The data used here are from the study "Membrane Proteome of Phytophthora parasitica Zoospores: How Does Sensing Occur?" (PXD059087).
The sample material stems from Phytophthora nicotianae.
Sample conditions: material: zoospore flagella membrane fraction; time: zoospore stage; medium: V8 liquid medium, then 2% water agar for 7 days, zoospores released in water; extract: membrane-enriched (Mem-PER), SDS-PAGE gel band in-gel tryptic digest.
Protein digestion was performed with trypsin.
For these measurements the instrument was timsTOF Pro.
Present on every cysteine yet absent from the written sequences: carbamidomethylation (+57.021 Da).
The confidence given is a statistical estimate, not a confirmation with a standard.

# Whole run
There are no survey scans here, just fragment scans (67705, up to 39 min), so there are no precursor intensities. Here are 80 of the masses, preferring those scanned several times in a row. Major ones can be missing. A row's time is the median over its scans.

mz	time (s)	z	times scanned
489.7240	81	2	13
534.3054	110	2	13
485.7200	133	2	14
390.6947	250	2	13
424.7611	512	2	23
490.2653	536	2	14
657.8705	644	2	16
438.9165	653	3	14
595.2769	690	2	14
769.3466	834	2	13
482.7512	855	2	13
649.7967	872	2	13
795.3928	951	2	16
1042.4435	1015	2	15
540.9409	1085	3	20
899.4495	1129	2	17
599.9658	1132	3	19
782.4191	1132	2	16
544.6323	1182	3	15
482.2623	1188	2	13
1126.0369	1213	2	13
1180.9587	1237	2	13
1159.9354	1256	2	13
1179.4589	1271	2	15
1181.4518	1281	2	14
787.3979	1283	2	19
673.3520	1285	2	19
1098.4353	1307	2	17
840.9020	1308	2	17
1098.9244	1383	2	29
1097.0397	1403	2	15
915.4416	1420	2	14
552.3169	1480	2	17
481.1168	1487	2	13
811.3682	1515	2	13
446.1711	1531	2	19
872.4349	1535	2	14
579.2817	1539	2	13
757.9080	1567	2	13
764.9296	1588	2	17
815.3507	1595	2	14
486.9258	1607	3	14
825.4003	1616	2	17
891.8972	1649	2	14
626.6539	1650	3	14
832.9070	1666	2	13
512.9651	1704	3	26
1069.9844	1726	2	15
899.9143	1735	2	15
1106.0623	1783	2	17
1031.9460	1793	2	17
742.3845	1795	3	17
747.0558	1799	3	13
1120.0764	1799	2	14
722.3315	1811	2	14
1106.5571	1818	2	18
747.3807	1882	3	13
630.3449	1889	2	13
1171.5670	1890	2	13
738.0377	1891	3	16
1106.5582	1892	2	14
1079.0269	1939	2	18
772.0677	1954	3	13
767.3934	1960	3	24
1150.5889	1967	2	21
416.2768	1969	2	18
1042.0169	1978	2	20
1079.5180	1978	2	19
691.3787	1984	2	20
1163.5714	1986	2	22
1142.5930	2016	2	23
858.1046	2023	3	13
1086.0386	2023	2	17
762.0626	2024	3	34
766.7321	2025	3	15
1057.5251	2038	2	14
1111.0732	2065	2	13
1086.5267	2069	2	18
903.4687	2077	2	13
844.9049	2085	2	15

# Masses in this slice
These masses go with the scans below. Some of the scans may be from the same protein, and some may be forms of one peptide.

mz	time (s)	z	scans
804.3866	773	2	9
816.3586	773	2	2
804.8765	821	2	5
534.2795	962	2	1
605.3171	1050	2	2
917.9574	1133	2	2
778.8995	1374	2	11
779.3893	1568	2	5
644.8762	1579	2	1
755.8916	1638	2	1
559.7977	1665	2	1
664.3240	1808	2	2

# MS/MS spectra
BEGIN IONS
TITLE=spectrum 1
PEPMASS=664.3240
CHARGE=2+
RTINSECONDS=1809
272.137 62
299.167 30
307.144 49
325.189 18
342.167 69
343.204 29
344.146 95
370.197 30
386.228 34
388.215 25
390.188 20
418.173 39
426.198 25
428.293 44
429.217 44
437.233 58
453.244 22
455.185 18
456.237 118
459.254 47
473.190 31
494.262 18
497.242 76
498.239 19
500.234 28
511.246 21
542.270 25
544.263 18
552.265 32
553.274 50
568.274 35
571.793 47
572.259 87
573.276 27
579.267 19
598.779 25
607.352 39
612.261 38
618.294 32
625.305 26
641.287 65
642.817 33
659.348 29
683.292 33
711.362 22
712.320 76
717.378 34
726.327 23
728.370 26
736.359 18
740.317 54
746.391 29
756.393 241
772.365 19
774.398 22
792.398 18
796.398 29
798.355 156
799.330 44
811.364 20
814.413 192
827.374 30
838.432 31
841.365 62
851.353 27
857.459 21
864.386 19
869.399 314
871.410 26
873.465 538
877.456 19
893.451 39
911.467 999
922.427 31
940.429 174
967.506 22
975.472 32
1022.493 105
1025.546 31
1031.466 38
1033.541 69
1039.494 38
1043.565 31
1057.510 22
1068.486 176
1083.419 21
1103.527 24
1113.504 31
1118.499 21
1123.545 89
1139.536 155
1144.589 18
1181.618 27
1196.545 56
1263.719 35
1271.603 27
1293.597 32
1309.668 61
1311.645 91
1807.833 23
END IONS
Top candidate: VEDIDPEAAQAGL
Estimated probability: 99%
Assigned peaks: 388.215 = y4; 459.254 = y5; 659.348 = y7; 756.393 = y8; 871.410 = y9; 344.146 = b3; 572.259 = b5; 798.355 = b7; 869.399 = b8; 940.429 = b9; 1068.486 = b10; 1139.536 = b11; 1196.545 = b12; 922.427 = b9-H2O; 544.263 = a5; 473.190 = internal EDID; 568.274 = internal PEAAQA

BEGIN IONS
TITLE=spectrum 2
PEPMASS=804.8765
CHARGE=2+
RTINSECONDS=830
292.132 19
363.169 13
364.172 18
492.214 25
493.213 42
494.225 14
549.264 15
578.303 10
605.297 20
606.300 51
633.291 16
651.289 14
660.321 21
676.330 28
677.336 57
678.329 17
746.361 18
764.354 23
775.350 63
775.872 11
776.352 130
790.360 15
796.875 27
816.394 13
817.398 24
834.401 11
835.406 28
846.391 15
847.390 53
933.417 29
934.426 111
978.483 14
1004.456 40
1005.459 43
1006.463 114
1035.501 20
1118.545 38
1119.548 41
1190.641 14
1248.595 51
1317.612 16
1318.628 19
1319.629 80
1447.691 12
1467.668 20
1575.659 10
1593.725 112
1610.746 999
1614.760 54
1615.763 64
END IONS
Top candidate: YQAQ[+0.9840]LASAPEGSEEK
Estimated probability: 90%
Assigned peaks: 775.350 = y7; 846.391 = y8; 933.417 = y9; 1004.456 = y10; 1317.612 = y13; 292.132 = b2; 363.169 = b3; 492.214 = b4; 605.297 = b5; 676.330 = b6; 834.401 = b8; 494.225 = y10-NH3²⁺; 816.394 = b8-H2O; 1005.459 = y10+i

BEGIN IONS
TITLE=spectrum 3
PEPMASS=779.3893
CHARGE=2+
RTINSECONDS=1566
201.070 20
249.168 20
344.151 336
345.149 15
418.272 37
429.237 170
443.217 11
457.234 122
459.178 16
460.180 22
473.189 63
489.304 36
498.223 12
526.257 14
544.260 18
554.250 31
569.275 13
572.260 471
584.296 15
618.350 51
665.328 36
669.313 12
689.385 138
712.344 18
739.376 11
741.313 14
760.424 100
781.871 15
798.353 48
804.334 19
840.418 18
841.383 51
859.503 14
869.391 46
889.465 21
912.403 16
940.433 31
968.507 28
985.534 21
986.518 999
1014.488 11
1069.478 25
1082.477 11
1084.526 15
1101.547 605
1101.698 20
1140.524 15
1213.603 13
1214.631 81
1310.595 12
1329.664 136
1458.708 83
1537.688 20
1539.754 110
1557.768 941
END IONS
Relative to scan 1, this peptide measures about 230.13 Da heavier. Shared peaks include that scan's b3, b5, b7, b8 and b9. Moved by the same mass: scan 1's y4 to 618.350 (y6 here), y5 to 689.385 (y7 here), y7 to 889.465 (y9 here), y8 to 986.518 (y10 here), y9 to 1101.547 (y11 here).
Top candidate: VEDIDPEAAQ[+0.9840]AGLTK
Estimated probability: 99%
Assigned peaks: 418.272 = y4; 489.304 = y5; 618.350 = y6; 689.385 = y7; 760.424 = y8; 889.465 = y9; 986.518 = y10; 1101.547 = y11; 1214.631 = y12; 1329.664 = y13; 665.328 = y13²⁺; 1458.708 = y14; 344.151 = b3; 457.234 = b4; 572.260 = b5; 669.313 = b6; 798.353 = b7; 869.391 = b8; 940.433 = b9; 1069.478 = b10; 1140.524 = b11; 1310.595 = b13; 968.507 = y10-H2O; 1084.526 = y11-NH3; 554.250 = b5-H2O; 429.237 = a4; 1557.768 = prec; 473.189 = internal EDID; 498.223 = internal PEAAQ[+0.9840]

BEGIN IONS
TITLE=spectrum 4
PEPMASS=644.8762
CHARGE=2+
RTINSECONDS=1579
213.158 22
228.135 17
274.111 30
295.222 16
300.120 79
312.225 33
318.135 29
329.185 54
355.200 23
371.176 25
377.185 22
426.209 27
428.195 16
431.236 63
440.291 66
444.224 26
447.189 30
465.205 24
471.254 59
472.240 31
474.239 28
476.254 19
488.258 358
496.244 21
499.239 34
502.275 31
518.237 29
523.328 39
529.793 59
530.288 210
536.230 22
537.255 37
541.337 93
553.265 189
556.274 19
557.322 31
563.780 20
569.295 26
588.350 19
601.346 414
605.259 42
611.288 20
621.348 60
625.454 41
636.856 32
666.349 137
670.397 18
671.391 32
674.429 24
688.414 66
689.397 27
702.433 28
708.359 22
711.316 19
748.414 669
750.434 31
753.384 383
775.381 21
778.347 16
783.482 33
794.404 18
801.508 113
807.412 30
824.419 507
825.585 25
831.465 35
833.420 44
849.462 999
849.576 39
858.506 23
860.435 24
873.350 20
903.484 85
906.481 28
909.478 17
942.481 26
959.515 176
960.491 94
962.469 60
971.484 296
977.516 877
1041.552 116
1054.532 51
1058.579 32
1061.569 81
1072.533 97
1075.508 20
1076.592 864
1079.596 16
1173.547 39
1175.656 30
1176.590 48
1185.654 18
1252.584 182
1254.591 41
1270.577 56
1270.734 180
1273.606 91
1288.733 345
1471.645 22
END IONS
Top candidate: IVVQTFIGQQR
Estimated probability: 99%
Assigned peaks: 431.236 = y3; 488.258 = y4; 601.346 = y5; 748.414 = y6; 849.462 = y7; 977.516 = y8; 1076.592 = y9; 1175.656 = y10; 213.158 = b2; 312.225 = b3; 440.291 = b4; 541.337 = b5; 688.414 = b6; 858.506 = b8; 959.515 = y8-H2O; 960.491 = y8-NH3; 1058.579 = y9-H2O; 529.793 = y9-H2O²⁺; 530.288 = y9-NH3²⁺; 523.328 = b5-H2O; 670.397 = b6-H2O; 783.482 = b7-H2O; 228.135 = internal VQ; 329.185 = internal VQT; 377.185 = internal QTF; 476.254 = internal VQTF

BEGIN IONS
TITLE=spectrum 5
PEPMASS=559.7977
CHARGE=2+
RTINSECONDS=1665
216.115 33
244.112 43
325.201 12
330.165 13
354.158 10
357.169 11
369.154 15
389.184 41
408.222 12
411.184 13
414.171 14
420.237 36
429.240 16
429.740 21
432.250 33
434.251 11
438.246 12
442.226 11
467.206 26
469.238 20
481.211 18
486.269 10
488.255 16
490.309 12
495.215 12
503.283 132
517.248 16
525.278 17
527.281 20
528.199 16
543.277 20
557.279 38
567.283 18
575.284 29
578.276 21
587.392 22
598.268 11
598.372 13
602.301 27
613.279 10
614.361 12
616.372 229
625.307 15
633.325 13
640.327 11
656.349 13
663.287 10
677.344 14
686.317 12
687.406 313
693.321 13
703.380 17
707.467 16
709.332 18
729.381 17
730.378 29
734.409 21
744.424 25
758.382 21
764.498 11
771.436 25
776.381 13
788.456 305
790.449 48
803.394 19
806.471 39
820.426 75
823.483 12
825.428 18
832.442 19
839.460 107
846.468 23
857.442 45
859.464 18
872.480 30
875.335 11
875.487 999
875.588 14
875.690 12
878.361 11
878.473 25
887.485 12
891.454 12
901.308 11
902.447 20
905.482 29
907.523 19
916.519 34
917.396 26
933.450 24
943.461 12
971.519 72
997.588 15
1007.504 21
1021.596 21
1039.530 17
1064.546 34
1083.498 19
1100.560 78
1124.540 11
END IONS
Top candidate: GWSTAIADAVK
Estimated probability: 99%
Assigned peaks: 432.250 = y4; 503.283 = y5; 616.372 = y6; 687.406 = y7; 788.456 = y8; 875.487 = y9; 438.246 = y9²⁺; 244.112 = b2; 771.436 = y8-NH3; 429.240 = y9-H2O²⁺; 429.740 = y9-NH3²⁺; 414.171 = b4-H2O; 216.115 = a2

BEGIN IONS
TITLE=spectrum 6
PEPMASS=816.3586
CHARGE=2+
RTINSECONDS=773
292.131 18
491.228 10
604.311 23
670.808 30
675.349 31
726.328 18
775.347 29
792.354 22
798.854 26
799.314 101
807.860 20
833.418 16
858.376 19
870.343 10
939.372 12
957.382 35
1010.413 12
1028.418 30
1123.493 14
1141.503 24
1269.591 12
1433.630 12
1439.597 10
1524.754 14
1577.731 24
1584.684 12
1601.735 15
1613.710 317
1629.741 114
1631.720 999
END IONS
Top candidate: YQAQLASAPEGSEEK + an aluminium ion in place of three protons (+23.958 Da) (site open)
Estimated probability: 40%
Assigned peaks: 799.314 = y7; 870.343 = y8; 957.382 = y9; 1028.418 = y10; 1141.503 = y11; 670.808 = y13²⁺; 292.131 = b2; 491.228 = b4; 604.311 = b5; 675.349 = b6; 833.418 = b8; 939.372 = y9-H2O; 1010.413 = y10-H2O; 1123.493 = y11-H2O; 726.328 = y14-NH3²⁺; 807.860 = prec-NH3²⁺; 1631.720 = prec

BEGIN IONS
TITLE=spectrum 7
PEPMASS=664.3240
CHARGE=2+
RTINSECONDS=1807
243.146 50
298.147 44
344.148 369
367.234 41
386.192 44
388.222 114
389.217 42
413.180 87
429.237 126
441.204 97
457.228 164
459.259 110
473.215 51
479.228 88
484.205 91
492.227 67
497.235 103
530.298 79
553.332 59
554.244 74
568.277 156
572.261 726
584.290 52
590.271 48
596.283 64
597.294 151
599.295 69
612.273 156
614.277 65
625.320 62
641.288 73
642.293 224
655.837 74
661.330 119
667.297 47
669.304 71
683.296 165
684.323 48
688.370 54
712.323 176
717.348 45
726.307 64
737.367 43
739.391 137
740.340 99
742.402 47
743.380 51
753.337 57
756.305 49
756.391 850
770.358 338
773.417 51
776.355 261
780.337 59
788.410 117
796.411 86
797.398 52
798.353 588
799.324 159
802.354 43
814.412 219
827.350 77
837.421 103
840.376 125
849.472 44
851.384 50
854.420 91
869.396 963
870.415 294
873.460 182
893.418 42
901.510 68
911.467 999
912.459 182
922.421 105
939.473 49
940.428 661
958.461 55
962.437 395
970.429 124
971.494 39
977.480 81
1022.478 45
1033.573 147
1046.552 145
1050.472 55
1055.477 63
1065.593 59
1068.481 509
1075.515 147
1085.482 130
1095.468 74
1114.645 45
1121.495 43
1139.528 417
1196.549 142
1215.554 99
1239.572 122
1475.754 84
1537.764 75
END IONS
Same precursor as scan 1 and at about the same time. Recurring here: that scan's b8, b9, b10, b11, b12, y4, y5 and y8.
Top candidate: VEDIDPEAAQAGL
Estimated probability: 99%
Assigned peaks: 388.222 = y4; 459.259 = y5; 530.298 = y6; 756.391 = y8; 344.148 = b3; 457.228 = b4; 572.261 = b5; 669.304 = b6; 798.353 = b7; 869.396 = b8; 940.428 = b9; 1068.481 = b10; 1139.528 = b11; 1196.549 = b12; 554.244 = b5-H2O; 780.337 = b7-H2O; 851.384 = b8-H2O; 922.421 = b9-H2O; 1050.472 = b10-H2O; 429.237 = a4; 770.358 = a7; 497.235 = internal PEAAQ; 568.277 = internal PEAAQA

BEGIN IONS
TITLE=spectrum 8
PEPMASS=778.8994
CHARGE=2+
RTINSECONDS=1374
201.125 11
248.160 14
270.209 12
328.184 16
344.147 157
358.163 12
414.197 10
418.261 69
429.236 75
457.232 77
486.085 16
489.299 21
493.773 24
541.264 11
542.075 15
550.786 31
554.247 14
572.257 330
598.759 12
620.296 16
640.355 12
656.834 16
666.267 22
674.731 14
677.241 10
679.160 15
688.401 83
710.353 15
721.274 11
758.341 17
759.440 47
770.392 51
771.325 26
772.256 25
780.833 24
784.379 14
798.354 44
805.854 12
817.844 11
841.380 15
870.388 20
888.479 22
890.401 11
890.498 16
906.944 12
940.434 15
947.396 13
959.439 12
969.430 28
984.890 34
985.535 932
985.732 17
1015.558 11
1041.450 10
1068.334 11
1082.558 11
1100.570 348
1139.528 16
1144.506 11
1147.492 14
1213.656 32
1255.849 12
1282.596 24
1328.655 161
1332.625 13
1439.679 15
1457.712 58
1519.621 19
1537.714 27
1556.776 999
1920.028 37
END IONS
Against scan 3, the neutral mass is about 0.98 Da lighter. The peaks in common include scan 3's b3, b4, b5, b7, b9, y4 and y5. Shifted by that mass: scan 3's b11 to 1139.528, y7 to 688.401, y8 to 759.440, y9 to 888.479, y10 to 985.535.
Top candidate: VEDIDPEAAQAGLTK
Estimated probability: 99%
Assigned peaks: 248.160 = y2; 418.261 = y4; 489.299 = y5; 688.401 = y7; 759.440 = y8; 888.479 = y9; 985.535 = y10; 1100.570 = y11; 550.786 = y11²⁺; 1213.656 = y12; 1328.655 = y13; 1457.712 = y14; 344.147 = b3; 457.232 = b4; 572.257 = b5; 798.354 = b7; 940.434 = b9; 1139.528 = b11; 1082.558 = y11-H2O; 554.247 = b5-H2O; 201.125 = a2; 429.236 = a4; 770.392 = prec-NH3²⁺; 1556.776 = prec; 358.163 = internal EDI

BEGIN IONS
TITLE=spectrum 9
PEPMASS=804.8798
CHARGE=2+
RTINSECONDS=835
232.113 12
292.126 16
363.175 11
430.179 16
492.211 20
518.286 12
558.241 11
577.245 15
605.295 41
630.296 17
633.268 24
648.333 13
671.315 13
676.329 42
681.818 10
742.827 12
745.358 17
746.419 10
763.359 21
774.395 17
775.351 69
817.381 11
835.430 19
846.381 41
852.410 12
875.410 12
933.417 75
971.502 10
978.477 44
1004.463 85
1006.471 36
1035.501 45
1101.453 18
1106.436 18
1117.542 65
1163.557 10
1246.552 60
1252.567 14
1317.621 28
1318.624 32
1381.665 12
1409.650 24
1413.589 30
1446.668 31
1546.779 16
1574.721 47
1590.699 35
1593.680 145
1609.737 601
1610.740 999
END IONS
Same precursor as scan 2 and at about the same time. Recurring here: scan 2's b4, b5, b6, y7, y8, y9, y10 and y13.
Top candidate: YQAQ[+0.9840]LASAPEGSEEK
Estimated probability: 90%
Assigned peaks: 775.351 = y7; 846.381 = y8; 933.417 = y9; 1004.463 = y10; 1117.542 = y11; 1317.621 = y13; 292.126 = b2; 492.211 = b4; 605.295 = b5; 676.329 = b6; 763.359 = b7; 745.358 = b7-H2O; 817.381 = b8-NH3; 648.333 = a6; 1318.624 = y13+i

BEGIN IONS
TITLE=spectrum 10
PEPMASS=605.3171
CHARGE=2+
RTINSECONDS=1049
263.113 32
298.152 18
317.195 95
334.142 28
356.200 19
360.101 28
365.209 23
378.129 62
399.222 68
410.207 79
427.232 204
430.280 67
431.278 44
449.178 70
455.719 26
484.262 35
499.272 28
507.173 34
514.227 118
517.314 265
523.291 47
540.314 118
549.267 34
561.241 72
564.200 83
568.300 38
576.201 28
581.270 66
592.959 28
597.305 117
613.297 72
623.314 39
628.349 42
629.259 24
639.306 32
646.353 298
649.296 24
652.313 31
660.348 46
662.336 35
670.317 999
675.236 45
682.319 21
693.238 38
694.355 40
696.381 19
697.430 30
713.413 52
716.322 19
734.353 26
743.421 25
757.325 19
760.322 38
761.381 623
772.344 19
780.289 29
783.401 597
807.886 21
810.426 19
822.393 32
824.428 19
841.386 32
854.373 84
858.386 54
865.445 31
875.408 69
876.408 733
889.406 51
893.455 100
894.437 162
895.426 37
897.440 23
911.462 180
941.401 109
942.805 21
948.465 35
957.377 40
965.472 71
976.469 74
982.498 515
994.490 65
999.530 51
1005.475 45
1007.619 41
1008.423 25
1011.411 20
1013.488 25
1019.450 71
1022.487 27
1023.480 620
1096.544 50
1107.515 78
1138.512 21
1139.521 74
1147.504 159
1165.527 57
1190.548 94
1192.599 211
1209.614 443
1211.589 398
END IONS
Top candidate: LNAQIGVDTHAA
Estimated probability: 99%
Assigned peaks: 298.152 = y3; 514.227 = y5; 613.297 = y6; 670.317 = y7; 783.401 = y8; 911.462 = y9; 982.498 = y10; 1096.544 = y11; 427.232 = b4; 540.314 = b5; 652.313 = y7-H2O; 893.455 = y9-H2O; 894.437 = y9-NH3; 965.472 = y10-NH3; 410.207 = b4-NH3; 523.291 = b5-NH3

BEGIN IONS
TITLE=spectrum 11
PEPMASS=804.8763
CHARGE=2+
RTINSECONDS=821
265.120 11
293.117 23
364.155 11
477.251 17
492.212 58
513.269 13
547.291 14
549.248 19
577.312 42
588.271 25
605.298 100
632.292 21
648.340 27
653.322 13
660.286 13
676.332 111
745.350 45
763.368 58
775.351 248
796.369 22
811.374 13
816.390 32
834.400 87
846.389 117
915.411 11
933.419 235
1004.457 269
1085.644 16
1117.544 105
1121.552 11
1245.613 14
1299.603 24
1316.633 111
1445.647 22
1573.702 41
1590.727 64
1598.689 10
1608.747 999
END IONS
Same precursor as scan 2 and at about the same time. A modification may sit on another residue here, which would move the fragments between the two sites. The peaks in common include that scan's b4, b5, b6, b8, y7, y8, y9 and y10.
Top candidate: YQ[+0.9840]AQLASAPEGSEEK
Estimated probability: 95%
Assigned peaks: 549.248 = y5; 775.351 = y7; 846.389 = y8; 933.419 = y9; 1004.457 = y10; 1117.544 = y11; 1245.613 = y12; 1316.633 = y13; 293.117 = b2; 364.155 = b3; 492.212 = b4; 605.298 = b5; 676.332 = b6; 763.368 = b7; 834.400 = b8; 660.286 = y6-H2O; 915.411 = y9-H2O; 1299.603 = y13-NH3; 588.271 = b5-NH3; 745.350 = b7-H2O; 816.390 = b8-H2O; 265.120 = a2; 648.340 = a6; 796.369 = prec-NH3²⁺; 1608.747 = prec

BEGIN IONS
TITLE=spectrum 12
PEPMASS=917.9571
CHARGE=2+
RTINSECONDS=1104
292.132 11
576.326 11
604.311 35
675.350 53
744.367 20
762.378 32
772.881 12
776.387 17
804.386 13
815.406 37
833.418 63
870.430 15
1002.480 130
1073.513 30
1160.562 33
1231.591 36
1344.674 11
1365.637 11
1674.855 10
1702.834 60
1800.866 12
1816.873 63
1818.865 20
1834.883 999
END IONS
Top candidate: YQAQLASAPEGSEEKLN
Estimated probability: 90%
Assigned peaks: 776.387 = y7; 1002.480 = y9; 1073.513 = y10; 1160.562 = y11; 1231.591 = y12; 1344.674 = y13; 292.132 = b2; 604.311 = b5; 675.350 = b6; 762.378 = b7; 833.418 = b8; 1702.834 = b16; 744.367 = b7-H2O; 815.406 = b8-H2O; 1834.883 = prec

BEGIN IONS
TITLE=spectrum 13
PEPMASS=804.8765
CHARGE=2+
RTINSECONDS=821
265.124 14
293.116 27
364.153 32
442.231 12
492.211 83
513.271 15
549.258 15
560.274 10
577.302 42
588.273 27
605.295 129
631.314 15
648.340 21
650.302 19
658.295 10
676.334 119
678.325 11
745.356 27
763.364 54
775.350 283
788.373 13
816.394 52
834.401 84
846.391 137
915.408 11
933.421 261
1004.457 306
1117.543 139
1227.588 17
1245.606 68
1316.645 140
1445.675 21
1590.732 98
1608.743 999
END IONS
The same precursor as scan 2 and at about the same time. A modification may sit on another residue here, which would move the fragments between the two sites. Shared peaks include that scan's b4, b5, b6, b8, y7, y8, y9 and y10.
Top candidate: YQ[+0.9840]AQLASAPEGSEEK
Estimated probability: 98%
Assigned peaks: 549.258 = y5; 775.350 = y7; 846.391 = y8; 933.421 = y9; 1004.457 = y10; 1117.543 = y11; 1245.606 = y12; 1316.645 = y13; 1445.675 = y14; 293.116 = b2; 364.153 = b3; 492.211 = b4; 605.295 = b5; 676.334 = b6; 763.364 = b7; 834.401 = b8; 915.408 = y9-H2O; 1227.588 = y12-H2O; 650.302 = y13-NH3²⁺; 588.273 = b5-NH3; 745.356 = b7-H2O; 816.394 = b8-H2O; 265.124 = a2; 577.302 = a5; 648.340 = a6; 1608.743 = prec; 442.231 = internal Q[+0.9840]AQL

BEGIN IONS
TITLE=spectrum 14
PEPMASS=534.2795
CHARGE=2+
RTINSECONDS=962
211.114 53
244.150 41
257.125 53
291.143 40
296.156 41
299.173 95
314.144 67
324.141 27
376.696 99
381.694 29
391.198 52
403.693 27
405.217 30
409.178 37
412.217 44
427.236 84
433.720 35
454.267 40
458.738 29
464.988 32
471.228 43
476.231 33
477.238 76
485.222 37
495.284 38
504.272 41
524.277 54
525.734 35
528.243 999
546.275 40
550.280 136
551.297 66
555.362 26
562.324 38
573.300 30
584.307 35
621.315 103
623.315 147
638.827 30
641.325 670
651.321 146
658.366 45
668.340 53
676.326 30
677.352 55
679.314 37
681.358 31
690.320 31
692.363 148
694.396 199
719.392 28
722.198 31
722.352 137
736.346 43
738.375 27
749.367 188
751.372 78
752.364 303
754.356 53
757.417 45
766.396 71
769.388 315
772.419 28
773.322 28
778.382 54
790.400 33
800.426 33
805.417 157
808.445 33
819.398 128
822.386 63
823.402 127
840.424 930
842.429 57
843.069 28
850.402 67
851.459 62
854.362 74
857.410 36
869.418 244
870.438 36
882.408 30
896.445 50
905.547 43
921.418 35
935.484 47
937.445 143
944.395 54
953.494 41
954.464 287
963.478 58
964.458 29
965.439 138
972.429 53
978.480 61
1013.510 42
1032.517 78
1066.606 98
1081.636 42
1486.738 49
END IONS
Compared with scan 10, this peptide measures about 142.08 Da lighter. Recurring here: scan 10's b4. Shifted by that mass: scan 10's y6 to 471.228 (y4 here), y7 to 528.243 (y5 here), y8 to 641.325 (y6 here), y9 to 769.388 (y7 here), y10 to 840.424 (y8 here).
Top candidate: LNAQIGVDTH
Estimated probability: 99%
Assigned peaks: 257.125 = y2; 471.228 = y4; 528.243 = y5; 641.325 = y6; 769.388 = y7; 840.424 = y8; 954.464 = y9; 299.173 = b3; 427.236 = b4; 623.315 = y6-H2O; 751.372 = y7-H2O; 752.364 = y7-NH3; 823.402 = y8-NH3; 937.445 = y9-NH3

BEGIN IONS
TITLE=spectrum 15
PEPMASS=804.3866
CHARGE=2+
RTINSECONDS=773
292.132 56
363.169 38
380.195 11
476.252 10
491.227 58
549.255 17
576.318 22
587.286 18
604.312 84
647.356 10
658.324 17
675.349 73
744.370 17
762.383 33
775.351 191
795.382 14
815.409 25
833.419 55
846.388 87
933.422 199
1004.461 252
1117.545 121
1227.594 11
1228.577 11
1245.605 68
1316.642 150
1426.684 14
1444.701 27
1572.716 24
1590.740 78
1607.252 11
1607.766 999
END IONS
Against scan 11, the neutral mass is about 0.98 Da lighter. Recurring here: scan 11's y5, y7, y8, y9, y10, y11, y12 and y13. Shifted by that mass: that scan's b2 to 292.132, b3 to 363.169, b4 to 491.227, b5 to 604.312, b6 to 675.349.
Top candidate: YQAQLASAPEGSEEK
Estimated probability: 99%
Assigned peaks: 549.255 = y5; 775.351 = y7; 846.388 = y8; 933.422 = y9; 1004.461 = y10; 1117.545 = y11; 1245.605 = y12; 1316.642 = y13; 1444.701 = y14; 292.132 = b2; 363.169 = b3; 491.227 = b4; 604.312 = b5; 675.349 = b6; 762.383 = b7; 833.419 = b8; 1227.594 = y12-H2O; 1228.577 = y12-NH3; 1426.684 = y14-H2O; 587.286 = b5-NH3; 658.324 = b6-NH3; 744.370 = b7-H2O; 815.409 = b8-H2O; 576.318 = a5; 647.356 = a6; 795.382 = prec-H2O²⁺; 1607.766 = prec

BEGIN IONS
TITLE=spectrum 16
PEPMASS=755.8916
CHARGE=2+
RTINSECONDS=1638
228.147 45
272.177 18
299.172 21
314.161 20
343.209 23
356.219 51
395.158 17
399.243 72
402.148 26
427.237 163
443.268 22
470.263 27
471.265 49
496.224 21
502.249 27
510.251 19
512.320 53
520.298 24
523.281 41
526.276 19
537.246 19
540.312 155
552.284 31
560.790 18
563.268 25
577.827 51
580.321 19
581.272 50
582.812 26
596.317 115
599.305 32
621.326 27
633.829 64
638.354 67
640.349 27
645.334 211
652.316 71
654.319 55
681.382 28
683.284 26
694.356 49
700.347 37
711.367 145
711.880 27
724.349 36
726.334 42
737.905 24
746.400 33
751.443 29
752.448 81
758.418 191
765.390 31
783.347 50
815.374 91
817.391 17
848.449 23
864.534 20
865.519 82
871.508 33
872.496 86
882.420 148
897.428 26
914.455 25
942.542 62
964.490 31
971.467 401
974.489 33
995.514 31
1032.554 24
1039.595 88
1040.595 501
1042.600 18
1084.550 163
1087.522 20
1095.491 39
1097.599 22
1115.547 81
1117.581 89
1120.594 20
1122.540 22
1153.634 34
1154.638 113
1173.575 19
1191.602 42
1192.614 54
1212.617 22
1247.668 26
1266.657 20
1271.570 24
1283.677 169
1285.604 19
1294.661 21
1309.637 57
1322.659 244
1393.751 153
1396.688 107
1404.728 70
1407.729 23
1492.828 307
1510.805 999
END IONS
Against scan 10, this peptide measures about 301.15 Da heavier. The peaks in common include that scan's b4 and b5. Moved by the same mass: scan 10's y3 to 599.305 (y6 here), y5 to 815.374 (y8 here), y6 to 914.455 (y9 here), y7 to 971.467 (y10 here), y8 to 1084.550 (y11 here).
Top candidate: LNAQIGVDTHAAMVA
Estimated probability: 99%
Assigned peaks: 599.305 = y6; 700.347 = y7; 815.374 = y8; 914.455 = y9; 971.467 = y10; 1084.550 = y11; 1212.617 = y12; 299.172 = b3; 427.237 = b4; 540.312 = b5; 1120.594 = b11; 560.790 = b11²⁺; 1191.602 = b12; 596.317 = b12²⁺; 1322.659 = b13; 711.367 = b14²⁺; 523.281 = b5-NH3; 552.284 = b11-NH3²⁺; 512.320 = a5; 1294.661 = a13; 1192.614 = b12+i

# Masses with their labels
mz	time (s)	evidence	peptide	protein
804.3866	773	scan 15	YQAQLASAPEGSEEK	Flavohemoprotein (A0A0W8DFR4)
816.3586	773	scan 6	YQAQLASAPEGSEEK, carrying an aluminium ion in place of three protons (+23.958 Da) at an undetermined site (only a guess)	Flavohemoprotein (A0A0W8DFR4), if the peptide is right
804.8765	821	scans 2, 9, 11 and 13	YQ[+0.9840]AQLASAPEGSEEK	Flavohemoprotein (A0A0W8DFR4)
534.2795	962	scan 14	LNAQIGVDTH	Flavohemoprotein (A0A0W8DFR4)
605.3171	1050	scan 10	LNAQIGVDTHAA	Flavohemoprotein (A0A0W8DFR4)
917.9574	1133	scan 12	YQAQLASAPEGSEEKLN	Flavohemoprotein (A0A0W8DFR4)
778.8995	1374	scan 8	VEDIDPEAAQAGLTK	Flavohemoprotein (A0A0W8DFR4)
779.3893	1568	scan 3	VEDIDPEAAQ[+0.9840]AGLTK	Flavohemoprotein (A0A0W8DFR4)
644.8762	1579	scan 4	IVVQTFIGQQR	Flavohemoprotein (A0A0W8DFR4)
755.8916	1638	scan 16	LNAQIGVDTHAAMVA	Flavohemoprotein (A0A0W8DFR4)
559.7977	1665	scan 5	GWSTAIADAVK	Flavohemoprotein (A0A0W8DFR4)
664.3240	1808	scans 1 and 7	VEDIDPEAAQAGL	Flavohemoprotein (A0A0W8DFR4)

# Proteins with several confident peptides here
- Scans 1, 2, 3, 4, 5, 7, 8, 9, 10, 11, 12, 13, 14, 15 and 16: 9 peptides of Flavohemoprotein (AM588_10007894, A0A0W8DFR4). These scans cover residues 119-163, 194-204 and 218-228 of its 269 residues. Scan 6 may belong here too.